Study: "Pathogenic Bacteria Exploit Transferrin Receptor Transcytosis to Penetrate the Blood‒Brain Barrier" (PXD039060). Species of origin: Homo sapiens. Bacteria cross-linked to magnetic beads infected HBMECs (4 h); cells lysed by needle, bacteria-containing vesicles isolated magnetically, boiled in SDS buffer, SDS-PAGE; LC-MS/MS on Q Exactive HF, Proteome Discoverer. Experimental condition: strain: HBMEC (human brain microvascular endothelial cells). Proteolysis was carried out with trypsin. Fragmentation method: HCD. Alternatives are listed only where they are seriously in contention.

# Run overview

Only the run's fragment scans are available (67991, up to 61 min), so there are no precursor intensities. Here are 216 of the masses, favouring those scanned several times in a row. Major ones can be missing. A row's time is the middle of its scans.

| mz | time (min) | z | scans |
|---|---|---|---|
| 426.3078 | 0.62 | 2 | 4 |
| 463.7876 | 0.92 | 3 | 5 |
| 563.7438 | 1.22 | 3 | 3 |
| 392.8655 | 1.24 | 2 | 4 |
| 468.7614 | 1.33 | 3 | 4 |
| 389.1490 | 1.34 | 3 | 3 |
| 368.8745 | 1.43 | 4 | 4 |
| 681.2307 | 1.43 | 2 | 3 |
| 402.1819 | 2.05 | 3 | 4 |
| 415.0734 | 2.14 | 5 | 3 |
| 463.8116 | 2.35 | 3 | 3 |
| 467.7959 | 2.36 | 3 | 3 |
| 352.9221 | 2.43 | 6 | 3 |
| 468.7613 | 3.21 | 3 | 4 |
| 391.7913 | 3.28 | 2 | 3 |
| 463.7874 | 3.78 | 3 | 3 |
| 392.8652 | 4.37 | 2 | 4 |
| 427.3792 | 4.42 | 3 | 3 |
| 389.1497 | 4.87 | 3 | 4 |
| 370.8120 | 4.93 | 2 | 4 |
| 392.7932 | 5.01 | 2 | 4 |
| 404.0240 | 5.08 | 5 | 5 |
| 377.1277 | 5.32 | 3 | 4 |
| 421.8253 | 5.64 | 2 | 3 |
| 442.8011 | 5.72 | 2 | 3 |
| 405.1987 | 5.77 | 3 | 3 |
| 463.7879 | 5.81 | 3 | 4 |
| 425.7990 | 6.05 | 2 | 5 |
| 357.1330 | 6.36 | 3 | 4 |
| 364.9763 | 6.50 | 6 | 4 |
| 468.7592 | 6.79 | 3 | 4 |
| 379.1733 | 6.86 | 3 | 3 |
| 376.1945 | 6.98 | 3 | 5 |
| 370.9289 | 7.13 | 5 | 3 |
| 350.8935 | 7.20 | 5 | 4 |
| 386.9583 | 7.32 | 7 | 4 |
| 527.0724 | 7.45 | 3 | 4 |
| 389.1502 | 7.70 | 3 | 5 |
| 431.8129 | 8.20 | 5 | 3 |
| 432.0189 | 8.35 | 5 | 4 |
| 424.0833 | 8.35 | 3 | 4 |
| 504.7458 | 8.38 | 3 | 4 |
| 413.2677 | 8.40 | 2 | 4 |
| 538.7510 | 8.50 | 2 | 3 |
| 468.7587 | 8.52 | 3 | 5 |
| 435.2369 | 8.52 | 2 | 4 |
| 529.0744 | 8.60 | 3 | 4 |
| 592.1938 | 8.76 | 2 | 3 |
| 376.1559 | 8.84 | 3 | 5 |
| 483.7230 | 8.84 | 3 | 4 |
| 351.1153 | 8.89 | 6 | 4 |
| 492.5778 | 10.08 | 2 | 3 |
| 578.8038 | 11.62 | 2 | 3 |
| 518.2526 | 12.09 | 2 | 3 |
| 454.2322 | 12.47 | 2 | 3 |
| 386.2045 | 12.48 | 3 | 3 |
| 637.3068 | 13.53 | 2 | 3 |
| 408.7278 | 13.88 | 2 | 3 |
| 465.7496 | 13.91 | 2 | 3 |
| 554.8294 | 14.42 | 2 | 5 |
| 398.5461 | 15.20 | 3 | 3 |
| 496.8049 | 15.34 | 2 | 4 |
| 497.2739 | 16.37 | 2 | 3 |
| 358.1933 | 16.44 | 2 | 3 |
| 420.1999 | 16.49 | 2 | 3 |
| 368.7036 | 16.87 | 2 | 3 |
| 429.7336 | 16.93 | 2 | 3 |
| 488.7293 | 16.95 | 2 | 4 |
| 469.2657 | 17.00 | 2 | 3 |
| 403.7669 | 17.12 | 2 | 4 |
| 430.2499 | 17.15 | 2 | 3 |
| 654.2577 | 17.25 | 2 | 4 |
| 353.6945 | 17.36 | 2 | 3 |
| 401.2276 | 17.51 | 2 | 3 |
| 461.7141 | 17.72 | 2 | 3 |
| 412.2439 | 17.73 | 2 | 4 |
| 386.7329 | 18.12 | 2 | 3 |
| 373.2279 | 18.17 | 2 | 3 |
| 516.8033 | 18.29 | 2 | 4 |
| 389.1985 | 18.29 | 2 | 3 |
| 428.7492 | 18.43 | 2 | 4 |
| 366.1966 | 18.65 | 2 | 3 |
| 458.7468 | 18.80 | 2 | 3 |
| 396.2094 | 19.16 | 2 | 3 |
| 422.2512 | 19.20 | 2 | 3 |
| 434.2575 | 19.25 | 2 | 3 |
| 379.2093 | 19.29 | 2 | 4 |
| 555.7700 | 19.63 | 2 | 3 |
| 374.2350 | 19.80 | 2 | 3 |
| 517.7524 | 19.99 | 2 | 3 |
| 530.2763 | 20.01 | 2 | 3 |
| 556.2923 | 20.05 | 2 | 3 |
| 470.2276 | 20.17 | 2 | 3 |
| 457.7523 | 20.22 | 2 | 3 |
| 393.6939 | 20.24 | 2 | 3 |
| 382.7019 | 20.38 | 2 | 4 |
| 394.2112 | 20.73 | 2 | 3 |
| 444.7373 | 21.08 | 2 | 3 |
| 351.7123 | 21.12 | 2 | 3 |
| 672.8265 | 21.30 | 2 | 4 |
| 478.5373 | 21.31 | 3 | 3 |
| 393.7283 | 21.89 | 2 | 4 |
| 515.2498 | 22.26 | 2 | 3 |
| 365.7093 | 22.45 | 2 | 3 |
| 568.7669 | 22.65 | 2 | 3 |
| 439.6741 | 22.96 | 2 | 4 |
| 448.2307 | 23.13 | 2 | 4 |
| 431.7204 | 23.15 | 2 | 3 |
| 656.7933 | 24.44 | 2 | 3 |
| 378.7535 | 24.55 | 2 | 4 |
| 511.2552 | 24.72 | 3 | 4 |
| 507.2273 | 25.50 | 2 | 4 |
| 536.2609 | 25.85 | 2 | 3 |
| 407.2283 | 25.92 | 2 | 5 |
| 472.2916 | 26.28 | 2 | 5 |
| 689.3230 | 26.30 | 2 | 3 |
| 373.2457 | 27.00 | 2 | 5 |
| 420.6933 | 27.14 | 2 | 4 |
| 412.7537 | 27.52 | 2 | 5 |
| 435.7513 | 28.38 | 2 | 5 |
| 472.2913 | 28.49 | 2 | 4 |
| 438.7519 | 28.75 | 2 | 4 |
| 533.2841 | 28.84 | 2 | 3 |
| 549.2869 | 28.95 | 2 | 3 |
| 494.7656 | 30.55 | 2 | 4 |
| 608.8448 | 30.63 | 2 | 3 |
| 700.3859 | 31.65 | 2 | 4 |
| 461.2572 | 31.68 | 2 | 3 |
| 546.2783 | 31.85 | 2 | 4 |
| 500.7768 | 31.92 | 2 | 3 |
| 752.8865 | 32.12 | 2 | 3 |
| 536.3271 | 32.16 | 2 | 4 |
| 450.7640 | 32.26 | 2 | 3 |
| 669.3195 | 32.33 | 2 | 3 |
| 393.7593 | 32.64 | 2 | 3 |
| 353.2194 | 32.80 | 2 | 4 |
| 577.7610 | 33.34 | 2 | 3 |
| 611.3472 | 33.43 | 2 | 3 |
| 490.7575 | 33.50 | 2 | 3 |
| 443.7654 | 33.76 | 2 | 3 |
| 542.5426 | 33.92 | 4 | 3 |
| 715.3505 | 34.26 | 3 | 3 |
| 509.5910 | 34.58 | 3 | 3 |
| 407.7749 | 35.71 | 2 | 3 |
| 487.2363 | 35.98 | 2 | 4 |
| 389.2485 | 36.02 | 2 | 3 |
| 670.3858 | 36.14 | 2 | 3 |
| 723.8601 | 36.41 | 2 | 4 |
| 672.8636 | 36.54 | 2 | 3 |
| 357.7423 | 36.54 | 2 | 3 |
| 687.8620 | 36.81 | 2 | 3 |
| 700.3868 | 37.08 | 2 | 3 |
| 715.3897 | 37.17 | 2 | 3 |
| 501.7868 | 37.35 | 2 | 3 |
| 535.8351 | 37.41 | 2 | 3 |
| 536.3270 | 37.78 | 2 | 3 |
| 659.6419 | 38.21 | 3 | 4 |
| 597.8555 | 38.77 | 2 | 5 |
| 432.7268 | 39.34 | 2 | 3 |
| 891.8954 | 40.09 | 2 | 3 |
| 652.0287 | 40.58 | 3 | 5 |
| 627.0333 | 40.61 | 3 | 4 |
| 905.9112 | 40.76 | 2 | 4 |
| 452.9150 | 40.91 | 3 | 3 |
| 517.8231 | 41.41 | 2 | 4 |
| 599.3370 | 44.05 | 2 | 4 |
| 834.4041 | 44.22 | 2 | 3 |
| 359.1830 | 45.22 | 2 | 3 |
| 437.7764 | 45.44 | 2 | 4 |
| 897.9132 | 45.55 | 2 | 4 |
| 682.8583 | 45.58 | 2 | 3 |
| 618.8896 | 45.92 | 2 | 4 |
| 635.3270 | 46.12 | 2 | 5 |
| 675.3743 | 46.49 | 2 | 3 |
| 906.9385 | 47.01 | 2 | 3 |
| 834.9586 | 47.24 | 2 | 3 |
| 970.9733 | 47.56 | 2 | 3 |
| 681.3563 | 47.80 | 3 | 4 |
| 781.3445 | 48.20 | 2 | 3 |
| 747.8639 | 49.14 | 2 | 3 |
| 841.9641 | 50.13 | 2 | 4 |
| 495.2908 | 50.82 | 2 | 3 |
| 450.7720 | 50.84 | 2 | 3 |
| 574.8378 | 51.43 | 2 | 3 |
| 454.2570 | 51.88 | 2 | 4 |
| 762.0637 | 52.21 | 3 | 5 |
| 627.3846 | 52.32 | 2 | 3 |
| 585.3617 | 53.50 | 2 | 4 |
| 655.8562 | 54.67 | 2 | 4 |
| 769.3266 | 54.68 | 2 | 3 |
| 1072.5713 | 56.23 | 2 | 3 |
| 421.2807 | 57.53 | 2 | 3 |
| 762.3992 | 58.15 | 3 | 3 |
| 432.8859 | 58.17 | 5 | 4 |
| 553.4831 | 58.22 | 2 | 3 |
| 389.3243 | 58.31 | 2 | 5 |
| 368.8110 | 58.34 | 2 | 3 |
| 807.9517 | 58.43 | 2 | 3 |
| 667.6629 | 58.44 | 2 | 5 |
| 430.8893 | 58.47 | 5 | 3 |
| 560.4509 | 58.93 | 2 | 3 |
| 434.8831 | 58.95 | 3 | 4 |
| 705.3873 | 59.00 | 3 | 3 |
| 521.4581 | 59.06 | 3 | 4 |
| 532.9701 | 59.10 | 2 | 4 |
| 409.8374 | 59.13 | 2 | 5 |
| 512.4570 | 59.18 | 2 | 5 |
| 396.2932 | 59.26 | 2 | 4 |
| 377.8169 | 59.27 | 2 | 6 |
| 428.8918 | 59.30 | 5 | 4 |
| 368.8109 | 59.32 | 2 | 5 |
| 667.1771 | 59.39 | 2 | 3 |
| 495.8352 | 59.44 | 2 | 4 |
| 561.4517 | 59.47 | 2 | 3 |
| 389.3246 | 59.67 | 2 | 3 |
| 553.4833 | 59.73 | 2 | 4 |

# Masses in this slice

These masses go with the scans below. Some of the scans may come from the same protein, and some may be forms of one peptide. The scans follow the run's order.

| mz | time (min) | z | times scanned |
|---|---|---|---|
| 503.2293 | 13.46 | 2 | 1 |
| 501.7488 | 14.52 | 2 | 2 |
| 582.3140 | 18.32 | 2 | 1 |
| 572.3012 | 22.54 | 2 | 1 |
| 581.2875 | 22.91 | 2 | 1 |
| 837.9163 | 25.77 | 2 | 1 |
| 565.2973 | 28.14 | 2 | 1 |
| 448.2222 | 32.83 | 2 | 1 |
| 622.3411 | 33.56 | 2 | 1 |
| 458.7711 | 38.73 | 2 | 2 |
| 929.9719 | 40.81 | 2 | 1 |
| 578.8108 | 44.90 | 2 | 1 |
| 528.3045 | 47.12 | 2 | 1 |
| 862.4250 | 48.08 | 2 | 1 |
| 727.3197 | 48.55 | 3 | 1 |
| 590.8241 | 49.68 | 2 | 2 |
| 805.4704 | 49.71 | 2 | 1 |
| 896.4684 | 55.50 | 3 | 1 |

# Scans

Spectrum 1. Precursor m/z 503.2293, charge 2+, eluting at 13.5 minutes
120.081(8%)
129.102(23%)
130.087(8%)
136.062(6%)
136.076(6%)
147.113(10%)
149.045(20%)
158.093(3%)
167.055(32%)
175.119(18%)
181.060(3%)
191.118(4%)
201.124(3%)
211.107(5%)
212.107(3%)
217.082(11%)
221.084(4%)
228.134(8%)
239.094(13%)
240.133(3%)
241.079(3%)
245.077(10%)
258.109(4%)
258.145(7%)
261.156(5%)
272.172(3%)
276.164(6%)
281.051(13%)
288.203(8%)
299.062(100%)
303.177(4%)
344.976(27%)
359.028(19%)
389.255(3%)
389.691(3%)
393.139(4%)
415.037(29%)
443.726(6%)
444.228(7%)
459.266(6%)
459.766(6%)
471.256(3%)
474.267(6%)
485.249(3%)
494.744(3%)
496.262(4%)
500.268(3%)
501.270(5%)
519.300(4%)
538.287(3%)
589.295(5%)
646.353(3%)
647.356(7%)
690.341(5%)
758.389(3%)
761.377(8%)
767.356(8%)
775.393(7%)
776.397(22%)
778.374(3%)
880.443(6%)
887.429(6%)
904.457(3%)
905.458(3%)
Potential peptides:
1) EDENETLR, 0.40
2) something unlisted, 0.60
Fragment matches: 158.093 is y1-NH3 | 175.119 is y1 | 217.082 is a2 | 245.077 is b2 | 288.203 is y2 | 389.255 is y3 | 501.270 is y4-NH3 | 761.377 is y6

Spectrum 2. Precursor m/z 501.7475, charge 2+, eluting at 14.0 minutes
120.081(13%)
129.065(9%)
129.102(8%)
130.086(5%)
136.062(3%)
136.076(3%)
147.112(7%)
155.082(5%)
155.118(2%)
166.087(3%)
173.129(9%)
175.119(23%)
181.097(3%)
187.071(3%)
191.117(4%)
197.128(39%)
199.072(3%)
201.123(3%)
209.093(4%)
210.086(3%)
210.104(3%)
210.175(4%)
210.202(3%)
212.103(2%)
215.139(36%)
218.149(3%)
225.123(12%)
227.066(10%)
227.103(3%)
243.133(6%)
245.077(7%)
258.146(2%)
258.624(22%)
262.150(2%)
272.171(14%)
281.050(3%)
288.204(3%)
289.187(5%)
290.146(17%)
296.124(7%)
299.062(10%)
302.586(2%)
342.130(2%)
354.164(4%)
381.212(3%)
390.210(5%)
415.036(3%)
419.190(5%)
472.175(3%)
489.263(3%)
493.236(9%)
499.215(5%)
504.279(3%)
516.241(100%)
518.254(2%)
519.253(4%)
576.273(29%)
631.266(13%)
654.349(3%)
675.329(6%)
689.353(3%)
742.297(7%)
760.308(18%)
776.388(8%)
Potential peptides:
1) EPSLGEQSR, 0.99
Fragment matches: 175.119 is y1 | 209.093 is b2-H2O | 227.103 is b2 | 262.150 is y2 | 296.124 is b3-H2O | 390.210 is y3 | 493.236 is precursor-NH3^2 | 519.253 is y4 | 576.273 is y5 | 689.353 is y6 | 776.388 is y7
Probably co-isolated: EIEDPEDR/2 at m/z 501.72, with 243.133 is b2 | 290.146 is y2 | 419.190 is y3 | 516.241 is y4 | 631.266 is y5 | 760.308 is y6

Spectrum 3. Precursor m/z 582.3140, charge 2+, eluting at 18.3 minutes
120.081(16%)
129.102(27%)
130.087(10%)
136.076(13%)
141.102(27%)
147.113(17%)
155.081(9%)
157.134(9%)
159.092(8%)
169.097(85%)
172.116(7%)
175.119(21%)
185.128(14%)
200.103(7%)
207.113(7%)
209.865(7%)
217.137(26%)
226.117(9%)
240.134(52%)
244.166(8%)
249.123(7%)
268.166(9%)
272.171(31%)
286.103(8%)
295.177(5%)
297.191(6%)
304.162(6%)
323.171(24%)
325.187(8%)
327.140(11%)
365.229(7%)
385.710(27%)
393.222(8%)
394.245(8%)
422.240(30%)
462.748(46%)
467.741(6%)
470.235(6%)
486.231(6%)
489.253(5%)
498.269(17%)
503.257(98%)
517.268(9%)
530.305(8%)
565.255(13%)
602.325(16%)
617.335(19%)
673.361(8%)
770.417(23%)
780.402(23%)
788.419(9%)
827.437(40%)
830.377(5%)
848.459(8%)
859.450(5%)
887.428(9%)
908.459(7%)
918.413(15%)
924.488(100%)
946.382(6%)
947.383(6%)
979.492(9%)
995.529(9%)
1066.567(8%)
Potential peptides:
1) PAAPGPAVPSSGR, 0.99
Fragment matches: 141.102 is a2 | 155.081 is int. PG | 169.097 is b2 | 175.119 is y1 | 226.117 is int. APG | 240.134 is b3 | 268.166 is int. PAV | 323.171 is int. APGP | 325.187 is int. GPAV | 385.710 is y8^2 | 422.240 is int. PGPAV | 462.748 is y10^2 | 486.231 is y5-NH3 | 498.269 is y11^2 | 503.257 is y5 | 602.325 is y6 | 673.361 is y7 | 770.417 is y8 | 827.437 is y9 | 924.488 is y10 | 995.529 is y11 | 1066.567 is y12

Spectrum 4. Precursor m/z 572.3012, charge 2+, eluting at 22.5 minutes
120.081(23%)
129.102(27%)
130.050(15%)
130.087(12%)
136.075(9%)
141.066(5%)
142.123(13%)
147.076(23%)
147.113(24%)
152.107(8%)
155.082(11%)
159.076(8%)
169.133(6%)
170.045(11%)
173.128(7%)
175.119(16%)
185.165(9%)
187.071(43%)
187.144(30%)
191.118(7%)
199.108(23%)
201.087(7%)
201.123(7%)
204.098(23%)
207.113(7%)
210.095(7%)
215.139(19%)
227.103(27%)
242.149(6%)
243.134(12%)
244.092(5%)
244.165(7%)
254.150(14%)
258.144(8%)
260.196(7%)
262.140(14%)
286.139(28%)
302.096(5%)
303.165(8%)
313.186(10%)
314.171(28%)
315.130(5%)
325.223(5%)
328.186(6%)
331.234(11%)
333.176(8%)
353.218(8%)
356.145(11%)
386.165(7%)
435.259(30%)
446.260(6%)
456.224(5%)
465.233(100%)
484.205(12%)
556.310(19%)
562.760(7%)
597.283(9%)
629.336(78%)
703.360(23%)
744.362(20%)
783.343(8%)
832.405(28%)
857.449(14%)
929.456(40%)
Potential peptides:
1) LTPEEQLADK, 0.99
Fragment matches: 129.102 is y1-H2O | 130.087 is y1-NH3 | 147.113 is y1 | 187.144 is a2 | 215.139 is b2 | 262.140 is y2 | 313.186 is int. QLA | 333.176 is y3 | 356.145 is int. PEE | 446.260 is y4 | 456.224 is y8-H2O^2 | 465.233 is y8^2 | 484.205 is int. PEEQ | 556.310 is y5-H2O | 597.283 is int. PEEQL | 703.360 is y6 | 832.405 is y7 | 929.456 is y8

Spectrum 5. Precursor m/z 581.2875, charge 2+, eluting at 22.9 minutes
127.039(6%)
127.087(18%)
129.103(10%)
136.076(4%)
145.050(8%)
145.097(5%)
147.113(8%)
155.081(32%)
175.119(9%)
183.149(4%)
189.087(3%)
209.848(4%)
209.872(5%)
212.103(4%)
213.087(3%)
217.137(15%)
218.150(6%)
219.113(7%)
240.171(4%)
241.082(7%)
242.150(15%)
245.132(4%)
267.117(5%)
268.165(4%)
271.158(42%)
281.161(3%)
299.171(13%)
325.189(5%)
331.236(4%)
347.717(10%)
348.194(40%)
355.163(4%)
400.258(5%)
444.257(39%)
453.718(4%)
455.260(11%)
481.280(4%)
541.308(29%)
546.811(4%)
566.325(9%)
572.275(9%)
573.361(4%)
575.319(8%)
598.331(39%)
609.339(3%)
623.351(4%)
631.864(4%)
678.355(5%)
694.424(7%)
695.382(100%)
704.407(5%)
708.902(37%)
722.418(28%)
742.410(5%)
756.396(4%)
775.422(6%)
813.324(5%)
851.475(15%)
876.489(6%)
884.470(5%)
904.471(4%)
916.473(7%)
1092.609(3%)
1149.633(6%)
Potential peptides:
1) QEESDLELAK, 0.85
2) something unlisted, 0.15
Fragment matches: 129.103 is y1-H2O | 147.113 is y1 | 218.150 is y2 | 241.082 is b2-NH3 | 331.236 is y3 | 572.275 is precursor-H2O^2 | 573.361 is y5 | 775.422 is y7 | 813.324 is b7-H2O | 904.471 is y8

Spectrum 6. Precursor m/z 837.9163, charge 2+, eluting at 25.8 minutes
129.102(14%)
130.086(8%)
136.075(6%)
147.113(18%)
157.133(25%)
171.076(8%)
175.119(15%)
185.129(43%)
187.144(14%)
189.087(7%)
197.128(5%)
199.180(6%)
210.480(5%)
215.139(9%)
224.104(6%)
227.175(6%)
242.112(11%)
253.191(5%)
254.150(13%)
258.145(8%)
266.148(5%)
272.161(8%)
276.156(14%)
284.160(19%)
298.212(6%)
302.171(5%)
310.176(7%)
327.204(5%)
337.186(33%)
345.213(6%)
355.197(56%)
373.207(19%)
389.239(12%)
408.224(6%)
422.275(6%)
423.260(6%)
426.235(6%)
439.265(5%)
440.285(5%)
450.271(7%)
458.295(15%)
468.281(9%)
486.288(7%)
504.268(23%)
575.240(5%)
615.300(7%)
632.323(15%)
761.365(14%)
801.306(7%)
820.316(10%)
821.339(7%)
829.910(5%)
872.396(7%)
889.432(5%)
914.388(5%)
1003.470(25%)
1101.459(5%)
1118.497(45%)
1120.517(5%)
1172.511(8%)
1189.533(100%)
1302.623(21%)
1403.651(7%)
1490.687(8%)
Potential peptides:
1) LASTIADNQEQDLEK, 0.99
Fragment matches: 129.102 is y1-H2O | 130.086 is y1-NH3 | 147.113 is y1 | 157.133 is a2 | 171.076 is int. ST-H2O | 185.129 is b2 | 187.144 is int. TI-CO | 189.087 is int. ST | 197.128 is int. TI-H2O | 215.139 is int. TI | 254.150 is b3-H2O | 258.145 is y2-H2O | 272.161 is b3 | 276.156 is y2 | 284.160 is int. STI-H2O | 302.171 is int. STI | 345.213 is a4 | 355.197 is b4-H2O | 373.207 is b4 | 389.239 is y3 | 458.295 is a5 | 468.281 is b5-H2O | 486.288 is b5 | 504.268 is y4 | 615.300 is y5-NH3 | 632.323 is y5 | 761.365 is y6 | 872.396 is y7-NH3 | 889.432 is y7 | 1003.470 is y8 | 1101.459 is y9-NH3 | 1118.497 is y9 | 1172.511 is y10-NH3 | 1189.533 is y10 | 1302.623 is y11 | 1403.651 is y12 | 1490.687 is y13

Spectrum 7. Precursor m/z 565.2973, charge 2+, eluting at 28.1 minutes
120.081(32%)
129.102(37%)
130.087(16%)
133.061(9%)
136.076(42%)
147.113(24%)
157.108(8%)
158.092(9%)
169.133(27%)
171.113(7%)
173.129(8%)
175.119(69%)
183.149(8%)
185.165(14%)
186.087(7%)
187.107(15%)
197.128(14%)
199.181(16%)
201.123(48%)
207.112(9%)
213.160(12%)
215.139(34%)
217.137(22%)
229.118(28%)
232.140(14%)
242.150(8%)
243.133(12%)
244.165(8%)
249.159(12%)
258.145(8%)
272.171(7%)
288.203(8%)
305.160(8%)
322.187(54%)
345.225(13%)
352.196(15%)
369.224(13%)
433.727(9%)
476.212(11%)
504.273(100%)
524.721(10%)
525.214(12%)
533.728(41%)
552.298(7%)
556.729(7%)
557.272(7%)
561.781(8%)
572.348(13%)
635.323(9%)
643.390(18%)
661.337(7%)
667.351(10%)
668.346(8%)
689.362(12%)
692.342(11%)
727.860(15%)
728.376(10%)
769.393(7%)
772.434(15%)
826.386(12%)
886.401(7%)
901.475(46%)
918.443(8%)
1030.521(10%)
Potential peptides:
1) VEEEANILGR, 0.99
Fragment matches: 157.108 is y1-H2O | 158.092 is y1-NH3 | 175.119 is y1 | 201.123 is a2 | 229.118 is b2 | 232.140 is y2 | 345.225 is y3 | 572.348 is y5 | 643.390 is y6 | 772.434 is y7 | 901.475 is y8 | 1030.521 is y9

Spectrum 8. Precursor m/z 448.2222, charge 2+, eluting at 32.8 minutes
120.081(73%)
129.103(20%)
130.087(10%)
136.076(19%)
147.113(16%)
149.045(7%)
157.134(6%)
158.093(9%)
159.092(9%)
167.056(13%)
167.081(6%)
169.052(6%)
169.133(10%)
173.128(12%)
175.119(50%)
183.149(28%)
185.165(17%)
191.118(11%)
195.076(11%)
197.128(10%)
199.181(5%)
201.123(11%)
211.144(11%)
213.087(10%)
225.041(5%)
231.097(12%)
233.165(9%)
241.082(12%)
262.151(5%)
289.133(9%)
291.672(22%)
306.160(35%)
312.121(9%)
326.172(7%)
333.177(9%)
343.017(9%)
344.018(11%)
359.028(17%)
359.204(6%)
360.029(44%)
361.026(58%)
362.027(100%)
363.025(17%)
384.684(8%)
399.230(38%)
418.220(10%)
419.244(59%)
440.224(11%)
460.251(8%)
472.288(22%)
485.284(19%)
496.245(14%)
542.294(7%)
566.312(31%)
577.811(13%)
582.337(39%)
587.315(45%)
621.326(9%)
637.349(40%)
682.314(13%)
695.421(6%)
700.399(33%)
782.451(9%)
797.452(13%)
Potential peptides:
1) EEAFLMR, 0.99
Fragment matches: 120.081 is imm F | 158.093 is y1-NH3 | 175.119 is y1 | 231.097 is a2 | 241.082 is b2-H2O | 289.133 is y2-NH3 | 306.160 is y2 | 312.121 is b3-H2O | 419.244 is y3 | 566.312 is y4 | 637.349 is y5

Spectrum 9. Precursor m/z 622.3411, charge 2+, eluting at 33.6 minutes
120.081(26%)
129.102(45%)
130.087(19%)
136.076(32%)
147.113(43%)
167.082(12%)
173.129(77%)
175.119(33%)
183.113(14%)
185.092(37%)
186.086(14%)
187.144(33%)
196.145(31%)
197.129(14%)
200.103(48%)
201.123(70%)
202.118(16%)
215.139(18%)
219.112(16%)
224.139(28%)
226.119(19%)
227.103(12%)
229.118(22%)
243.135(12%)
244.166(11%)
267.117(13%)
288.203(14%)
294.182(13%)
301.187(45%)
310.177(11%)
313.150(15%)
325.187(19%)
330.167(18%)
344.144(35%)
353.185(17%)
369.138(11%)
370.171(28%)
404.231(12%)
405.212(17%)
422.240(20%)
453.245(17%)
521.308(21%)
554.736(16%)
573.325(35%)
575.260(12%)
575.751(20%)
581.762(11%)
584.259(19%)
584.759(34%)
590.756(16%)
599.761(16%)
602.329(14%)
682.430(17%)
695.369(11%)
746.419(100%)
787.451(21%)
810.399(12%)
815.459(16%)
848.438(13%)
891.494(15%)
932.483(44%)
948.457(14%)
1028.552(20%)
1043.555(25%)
Potential peptides:
1) LDDIVQHIYK, 0.75
2) TVEVLEPEVTK, 0.05
3) something unlisted, 0.20
Different peptides fit this precursor.
Fragment matches, assuming the first: 129.102 is y1-H2O | 130.087 is y1-NH3 | 136.076 is imm Y | 147.113 is y1 | 201.123 is a2 | 229.118 is b2 | 310.177 is y2 | 344.144 is b3 | 787.451 is y6

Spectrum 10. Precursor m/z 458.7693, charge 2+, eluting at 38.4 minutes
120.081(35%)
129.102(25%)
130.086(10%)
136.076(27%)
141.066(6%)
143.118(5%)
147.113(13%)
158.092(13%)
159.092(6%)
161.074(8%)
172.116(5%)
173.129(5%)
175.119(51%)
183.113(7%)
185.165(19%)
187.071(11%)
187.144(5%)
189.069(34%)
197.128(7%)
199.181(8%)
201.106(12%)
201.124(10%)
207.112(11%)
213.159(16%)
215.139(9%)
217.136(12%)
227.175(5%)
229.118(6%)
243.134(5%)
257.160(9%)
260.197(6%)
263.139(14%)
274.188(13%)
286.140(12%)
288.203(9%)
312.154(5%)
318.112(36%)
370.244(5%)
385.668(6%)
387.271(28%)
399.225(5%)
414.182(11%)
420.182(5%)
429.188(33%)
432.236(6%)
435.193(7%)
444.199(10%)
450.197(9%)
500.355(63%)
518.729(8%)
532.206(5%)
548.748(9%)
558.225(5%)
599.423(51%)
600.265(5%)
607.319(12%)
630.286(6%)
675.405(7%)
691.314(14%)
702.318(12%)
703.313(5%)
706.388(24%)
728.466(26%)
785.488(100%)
Potential peptides:
1) MGEVLLVR, 0.99
Fragment matches: 158.092 is y1-NH3 | 161.074 is a2 | 175.119 is y1 | 185.165 is int. VL-CO | 187.071 is int. GE | 189.069 is b2 | 199.181 is int. LL-CO | 201.124 is int. EV-CO | 213.159 is int. VL | 227.175 is int. LL | 229.118 is int. EV | 257.160 is y2-NH3 | 274.188 is y2 | 286.140 is int. GEV | 318.112 is b3 | 370.244 is y3-NH3 | 387.271 is y3 | 399.225 is int. GEVL | 500.355 is y4 | 599.423 is y5 | 728.466 is y6 | 785.488 is y7

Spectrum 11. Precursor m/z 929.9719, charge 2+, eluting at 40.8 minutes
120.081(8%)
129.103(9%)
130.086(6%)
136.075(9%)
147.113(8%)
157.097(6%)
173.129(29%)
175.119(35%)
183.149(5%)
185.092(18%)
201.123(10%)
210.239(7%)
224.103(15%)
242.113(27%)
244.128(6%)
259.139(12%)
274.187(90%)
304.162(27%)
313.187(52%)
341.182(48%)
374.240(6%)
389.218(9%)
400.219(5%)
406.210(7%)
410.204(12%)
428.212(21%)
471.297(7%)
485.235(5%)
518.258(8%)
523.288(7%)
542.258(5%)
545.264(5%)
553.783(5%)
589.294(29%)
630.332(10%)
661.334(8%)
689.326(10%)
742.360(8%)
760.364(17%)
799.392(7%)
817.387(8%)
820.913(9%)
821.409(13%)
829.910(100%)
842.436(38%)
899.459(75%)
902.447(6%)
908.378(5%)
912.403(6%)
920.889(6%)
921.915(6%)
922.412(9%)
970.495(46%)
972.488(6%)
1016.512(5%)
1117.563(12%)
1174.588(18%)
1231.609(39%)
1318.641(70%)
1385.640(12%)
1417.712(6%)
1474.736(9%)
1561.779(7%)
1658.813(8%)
Potential peptides:
1) SIPSGVSGGFAGPGVAEDVR, 0.99
Fragment matches: 120.081 is imm F | 129.103 is int. GV-CO | 157.097 is int. GV | 173.129 is a2 | 175.119 is y1 | 185.092 is int. PS | 201.123 is b2 | 224.103 is int. PSG-H2O | 242.113 is int. PSG | 244.128 is int. SGV | 274.187 is y2 | 341.182 is int. PSGV | 389.218 is y3 | 428.212 is int. PSGVS | 485.235 is int. PSGVSG | 518.258 is y4 | 523.288 is b6-H2O | 589.294 is y5 | 829.910 is y18^2 | 842.436 is y8 | 899.459 is y9 | 970.495 is y10 | 1117.563 is y11 | 1174.588 is y12 | 1231.609 is y13 | 1318.641 is y14 | 1417.712 is y15 | 1474.736 is y16 | 1658.813 is y18

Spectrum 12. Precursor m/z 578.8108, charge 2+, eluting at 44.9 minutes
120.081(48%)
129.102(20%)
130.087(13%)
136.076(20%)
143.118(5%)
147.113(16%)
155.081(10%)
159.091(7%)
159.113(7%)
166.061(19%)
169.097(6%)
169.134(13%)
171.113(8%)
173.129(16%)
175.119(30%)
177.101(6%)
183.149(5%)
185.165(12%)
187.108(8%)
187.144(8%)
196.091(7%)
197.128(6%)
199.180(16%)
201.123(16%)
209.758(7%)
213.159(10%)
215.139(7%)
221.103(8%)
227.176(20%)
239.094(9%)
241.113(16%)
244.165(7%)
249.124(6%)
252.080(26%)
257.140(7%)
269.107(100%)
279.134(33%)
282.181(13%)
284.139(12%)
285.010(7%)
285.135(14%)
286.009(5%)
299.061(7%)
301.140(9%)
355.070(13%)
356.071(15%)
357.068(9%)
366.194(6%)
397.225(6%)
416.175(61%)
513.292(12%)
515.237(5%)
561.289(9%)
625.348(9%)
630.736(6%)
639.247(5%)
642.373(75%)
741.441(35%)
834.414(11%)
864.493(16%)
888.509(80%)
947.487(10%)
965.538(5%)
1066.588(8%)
Potential peptides:
1) MHFVPWLAR, 0.99
Fragment matches: 120.081 is imm F | 159.091 is imm W | 169.134 is int. VP-CO | 175.119 is y1 | 197.128 is int. VP | 241.113 is a2 | 257.140 is int. HF-CO | 269.107 is b2 | 284.139 is int. PW | 285.135 is int. HF | 397.225 is int. PWL | 416.175 is b3 | 513.292 is y8^2 | 625.348 is y5-NH3 | 642.373 is y5 | 741.441 is y6 | 888.509 is y7

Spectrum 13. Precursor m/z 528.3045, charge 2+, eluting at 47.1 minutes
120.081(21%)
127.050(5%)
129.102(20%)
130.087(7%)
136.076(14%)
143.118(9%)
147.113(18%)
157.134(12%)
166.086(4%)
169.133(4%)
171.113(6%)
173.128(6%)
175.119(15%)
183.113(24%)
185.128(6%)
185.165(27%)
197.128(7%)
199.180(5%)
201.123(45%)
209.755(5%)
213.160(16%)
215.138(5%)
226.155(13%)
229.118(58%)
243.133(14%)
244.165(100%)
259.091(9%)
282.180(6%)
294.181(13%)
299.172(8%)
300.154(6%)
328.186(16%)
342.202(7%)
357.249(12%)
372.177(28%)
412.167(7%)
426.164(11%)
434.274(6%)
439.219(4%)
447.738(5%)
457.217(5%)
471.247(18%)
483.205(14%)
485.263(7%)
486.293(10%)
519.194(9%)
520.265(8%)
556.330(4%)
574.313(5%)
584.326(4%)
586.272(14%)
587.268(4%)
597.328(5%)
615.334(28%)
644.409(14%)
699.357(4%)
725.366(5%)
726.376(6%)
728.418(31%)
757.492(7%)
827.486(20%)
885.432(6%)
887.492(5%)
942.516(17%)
Potential peptides:
1) LDVLEEIPK, 0.99
Fragment matches: 129.102 is y1-H2O | 130.087 is y1-NH3 | 147.113 is y1 | 185.165 is int. VL-CO | 201.123 is a2 | 213.160 is int. VL | 215.138 is int. LE-CO | 226.155 is y2-H2O | 229.118 is b2 | 243.133 is int. LE | 244.165 is y2 | 259.091 is int. EE | 328.186 is b3 | 342.202 is int. VLE | 357.249 is y3 | 372.177 is int. LEE | 471.247 is int. VLEE | 485.263 is int. LEEI | 486.293 is y4 | 597.328 is y5-H2O | 615.334 is y5 | 699.357 is b6 | 728.418 is y6 | 827.486 is y7 | 942.516 is y8

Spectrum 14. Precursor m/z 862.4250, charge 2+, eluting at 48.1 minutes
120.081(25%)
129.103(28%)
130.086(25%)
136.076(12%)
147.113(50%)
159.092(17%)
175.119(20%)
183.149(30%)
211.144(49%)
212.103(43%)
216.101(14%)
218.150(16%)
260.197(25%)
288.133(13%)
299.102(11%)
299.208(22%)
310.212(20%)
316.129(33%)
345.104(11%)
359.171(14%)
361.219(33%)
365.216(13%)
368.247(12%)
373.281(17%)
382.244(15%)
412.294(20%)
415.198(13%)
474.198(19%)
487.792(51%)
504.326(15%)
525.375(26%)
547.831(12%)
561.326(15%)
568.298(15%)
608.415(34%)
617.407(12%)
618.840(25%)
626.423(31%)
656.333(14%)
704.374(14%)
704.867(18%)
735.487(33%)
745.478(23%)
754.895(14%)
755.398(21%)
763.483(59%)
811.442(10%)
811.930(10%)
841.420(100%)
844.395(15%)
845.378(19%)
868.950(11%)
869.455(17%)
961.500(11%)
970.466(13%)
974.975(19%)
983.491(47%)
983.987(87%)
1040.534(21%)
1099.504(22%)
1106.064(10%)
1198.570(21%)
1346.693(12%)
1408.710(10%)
Potential peptides:
1) WEPLVEEPPADQWK, 0.99
Fragment matches: 129.103 is y1-H2O | 130.086 is y1-NH3 | 147.113 is y1 | 159.092 is imm W | 288.133 is a2 | 310.212 is int. PLV | 316.129 is b2 | 568.298 is int. PLVEE | 656.333 is y11^2 | 841.420 is y7 | 970.466 is y8 | 1099.504 is y9 | 1198.570 is y10 | 1408.710 is y12

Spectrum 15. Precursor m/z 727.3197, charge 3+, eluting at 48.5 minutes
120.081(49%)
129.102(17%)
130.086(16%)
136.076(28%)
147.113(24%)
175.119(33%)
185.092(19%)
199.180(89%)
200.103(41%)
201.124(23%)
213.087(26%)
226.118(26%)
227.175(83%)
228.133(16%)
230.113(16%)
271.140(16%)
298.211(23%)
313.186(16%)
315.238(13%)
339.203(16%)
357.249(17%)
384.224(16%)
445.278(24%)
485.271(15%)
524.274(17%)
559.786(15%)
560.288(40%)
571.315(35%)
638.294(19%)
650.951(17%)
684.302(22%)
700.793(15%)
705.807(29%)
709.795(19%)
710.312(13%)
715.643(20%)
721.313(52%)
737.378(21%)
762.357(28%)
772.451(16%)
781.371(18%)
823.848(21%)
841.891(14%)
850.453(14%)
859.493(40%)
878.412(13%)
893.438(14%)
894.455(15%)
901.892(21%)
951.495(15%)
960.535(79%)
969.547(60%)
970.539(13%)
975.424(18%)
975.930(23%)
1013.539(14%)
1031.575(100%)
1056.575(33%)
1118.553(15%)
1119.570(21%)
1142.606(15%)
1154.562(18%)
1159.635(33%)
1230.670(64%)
Potential peptides:
1) ETFGVNNAVYGIDAMNPSSR with a calcium ion in place of two protons (+37.947 Da) (unlocalised), 0.35
2) something unlisted, 0.65
Fragment matches: 120.081 is imm F | 136.076 is imm Y | 175.119 is y1 | 213.087 is b2-H2O | 271.140 is int. GVN | 560.288 is y5 | 684.302 is y19^3 | 700.793 is y13-H2O^2 | 709.795 is y13^2 | 721.313 is precursor-H2O^3 | 762.357 is y7 | 823.848 is y15^2 | 901.892 is y17^2 | 975.424 is y18^2 | 975.930 is y18^2 M+1

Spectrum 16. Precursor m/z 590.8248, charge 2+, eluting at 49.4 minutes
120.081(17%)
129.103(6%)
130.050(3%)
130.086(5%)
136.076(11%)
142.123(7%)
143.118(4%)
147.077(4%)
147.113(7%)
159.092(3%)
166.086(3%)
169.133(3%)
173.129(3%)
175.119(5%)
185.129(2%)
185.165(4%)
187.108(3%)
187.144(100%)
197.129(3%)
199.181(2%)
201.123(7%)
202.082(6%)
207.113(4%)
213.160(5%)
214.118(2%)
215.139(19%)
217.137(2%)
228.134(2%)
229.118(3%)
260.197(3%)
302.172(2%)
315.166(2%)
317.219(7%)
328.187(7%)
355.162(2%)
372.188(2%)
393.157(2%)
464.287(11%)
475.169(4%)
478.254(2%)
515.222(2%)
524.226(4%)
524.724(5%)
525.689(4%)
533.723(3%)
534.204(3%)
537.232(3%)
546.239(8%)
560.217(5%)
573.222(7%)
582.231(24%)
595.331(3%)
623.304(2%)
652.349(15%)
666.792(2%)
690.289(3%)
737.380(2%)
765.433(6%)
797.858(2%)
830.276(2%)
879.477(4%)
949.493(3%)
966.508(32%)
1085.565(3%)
Potential peptides:
1) TISNLGMFGIK, 0.99
Fragment matches: 120.081 is imm F | 129.103 is y1-H2O | 130.086 is y1-NH3 | 147.113 is y1 | 173.129 is int. IS-CO | 187.144 is a2 | 197.129 is b2-H2O | 201.123 is int. IS | 202.082 is int. SN | 215.139 is b2 | 228.134 is int. NL | 260.197 is y2 | 302.172 is b3 | 315.166 is int. ISN | 317.219 is y3 | 372.188 is int. SNLG | 393.157 is int. GMFG | 464.287 is y4 | 595.331 is y5 | 652.349 is y6 | 765.433 is y7 | 879.477 is y8 | 966.508 is y9

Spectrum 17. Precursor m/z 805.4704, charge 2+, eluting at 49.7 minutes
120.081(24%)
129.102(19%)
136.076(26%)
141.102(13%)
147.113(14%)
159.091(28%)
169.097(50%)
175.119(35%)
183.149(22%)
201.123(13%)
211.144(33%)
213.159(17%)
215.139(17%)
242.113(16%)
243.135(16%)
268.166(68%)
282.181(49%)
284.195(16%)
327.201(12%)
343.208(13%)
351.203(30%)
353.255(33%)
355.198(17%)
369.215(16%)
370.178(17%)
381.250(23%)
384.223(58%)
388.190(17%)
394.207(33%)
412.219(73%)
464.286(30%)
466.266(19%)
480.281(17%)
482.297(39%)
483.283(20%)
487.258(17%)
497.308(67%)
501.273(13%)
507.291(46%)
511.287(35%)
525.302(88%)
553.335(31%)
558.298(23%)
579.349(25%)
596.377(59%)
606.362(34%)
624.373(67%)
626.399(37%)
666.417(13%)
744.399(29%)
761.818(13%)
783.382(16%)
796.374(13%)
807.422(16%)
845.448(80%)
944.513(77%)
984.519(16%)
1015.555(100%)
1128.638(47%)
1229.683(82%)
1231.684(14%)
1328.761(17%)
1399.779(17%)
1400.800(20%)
Potential peptides:
1) IPAVTLAVTSVAGSPAR, 0.99
Fragment matches: 175.119 is y1 | 183.149 is a2 | 211.144 is b2 | 242.113 is int. GSP | 268.166 is int. PAV | 282.181 is b3 | 284.195 is int. LAV | 343.208 is y3 | 353.255 is a4 | 369.215 is int. PAVT | 381.250 is b4 | 464.286 is b5-H2O | 482.297 is b5 | 487.258 is y5 | 553.335 is int. PAVTLA | 558.298 is y6 | 666.417 is b7 | 744.399 is y8 | 845.448 is y9 | 944.513 is y10 | 1015.555 is y11 | 1128.638 is y12 | 1229.683 is y13 | 1328.761 is y14 | 1399.779 is y15

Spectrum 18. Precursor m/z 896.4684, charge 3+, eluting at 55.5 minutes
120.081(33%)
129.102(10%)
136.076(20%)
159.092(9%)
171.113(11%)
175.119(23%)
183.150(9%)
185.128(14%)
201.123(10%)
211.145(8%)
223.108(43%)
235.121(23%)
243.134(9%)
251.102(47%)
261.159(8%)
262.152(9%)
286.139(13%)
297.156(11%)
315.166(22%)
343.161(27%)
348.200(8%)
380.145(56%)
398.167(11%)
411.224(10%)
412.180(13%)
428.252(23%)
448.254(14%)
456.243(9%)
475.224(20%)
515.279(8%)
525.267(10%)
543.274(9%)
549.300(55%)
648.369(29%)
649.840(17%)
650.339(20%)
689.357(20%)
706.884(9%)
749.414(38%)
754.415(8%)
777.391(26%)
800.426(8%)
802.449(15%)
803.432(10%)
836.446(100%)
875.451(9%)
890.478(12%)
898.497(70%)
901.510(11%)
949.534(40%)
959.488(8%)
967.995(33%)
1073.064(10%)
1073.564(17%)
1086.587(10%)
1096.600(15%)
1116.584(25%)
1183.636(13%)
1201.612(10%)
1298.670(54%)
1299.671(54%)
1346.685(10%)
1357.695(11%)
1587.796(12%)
Potential peptides:
1) IGDGLSPLPHLTESSSFLSTVTSVSR, 0.99
Fragment matches: 120.081 is imm F | 171.113 is b2 | 175.119 is y1 | 183.150 is int. PL-CO | 201.123 is int. LS | 211.145 is int. PL | 235.121 is int. PH | 261.159 is int. FL | 262.152 is y2 | 286.139 is b3 | 315.166 is a4 | 343.161 is b4 | 428.252 is a5 | 448.254 is y4 | 456.243 is b5 | 515.279 is a6 | 525.267 is b6-H2O | 543.274 is b6 | 549.300 is y5 | 648.369 is y6 | 749.414 is y7 | 836.446 is y8 | 949.534 is y9 | 959.488 is y18-NH3^2 | 967.995 is y18^2 | 1073.064 is y20^2 | 1073.564 is y20^2 M+1 | 1096.600 is y10 | 1116.584 is y21^2 | 1183.636 is y11 | 1357.695 is y13 | 1587.796 is y15

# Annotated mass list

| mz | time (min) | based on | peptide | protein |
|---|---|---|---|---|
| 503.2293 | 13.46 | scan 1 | EDENETLR (only a guess) | MTCL1, if the peptide is right |
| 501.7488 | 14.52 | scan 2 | EPSLGEQSR | MTCL1 |
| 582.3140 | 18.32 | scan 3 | PAAPGPAVPSSGR | MTCL1 |
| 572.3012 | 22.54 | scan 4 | LTPEEQLADK | EIF3J |
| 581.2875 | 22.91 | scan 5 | QEESDLELAK | EIF3J |
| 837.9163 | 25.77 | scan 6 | LASTIADNQEQDLEK | SPAG5 |
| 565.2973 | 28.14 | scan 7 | VEEEANILGR | MTCL1 (or a close relative) |
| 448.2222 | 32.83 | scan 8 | EEAFLMR | MTCL1 |
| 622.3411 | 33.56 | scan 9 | LDDIVQHIYK (uncertain) | SPAG5, if the peptide is right |
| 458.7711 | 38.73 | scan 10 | MGEVLLVR | DLAT |
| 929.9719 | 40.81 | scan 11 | SIPSGVSGGFAGPGVAEDVR | MTCL1 |
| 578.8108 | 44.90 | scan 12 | MHFVPWLAR | MRPL37 |
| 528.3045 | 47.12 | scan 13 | LDVLEEIPK | NDUFA5 |
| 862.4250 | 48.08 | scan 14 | WEPLVEEPPADQWK | NDUFA5 |
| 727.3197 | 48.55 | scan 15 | ETFGVNNAVYGIDAMNPSSR and a calcium ion in place of two protons (+37.947 Da), position not fixed by the fragments (only a guess) | EIF3J, if the peptide is right |
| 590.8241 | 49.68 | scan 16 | TISNLGMFGIK | DLAT |
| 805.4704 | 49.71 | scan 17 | IPAVTLAVTSVAGSPAR | MTCL1 |
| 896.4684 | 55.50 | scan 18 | IGDGLSPLPHLTESSSFLSTVTSVSR | MTCL1 |

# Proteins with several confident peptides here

- Scans 2, 3, 7, 8, 11, 17 and 18: 7 peptides of Microtubule cross-linking factor 1 (MTCL1, Q9Y4B5). These scans cover residues 56-68, 183-199, 284-303, 318-326, 514-520, 574-583 and 896-921 of its 1905 residues. 1 of the peptides could also come from a close relative. Scan 1 may belong here too.
- Scans 4 and 5: 2 peptides of Eukaryotic translation initiation factor 3 subunit J (EIF3J, O75822). These scans cover residues 108-117 and 124-133 of its 258 residues. Scan 15 may belong here too.
- Scans 10 and 16: 2 peptides of Dihydrolipoyllysine-residue acetyltransferase component of pyruvate dehydrogenase complex, mitochondrial (DLAT, P10515). These scans cover residues 454-461 and 564-574 of its 647 residues.
- Scans 13 and 14: 2 peptides of NADH dehydrogenase [ubiquinone] 1 alpha subcomplex subunit 5 (NDUFA5, Q16718). These scans cover residues 32-40 and 100-113 of its 116 residues.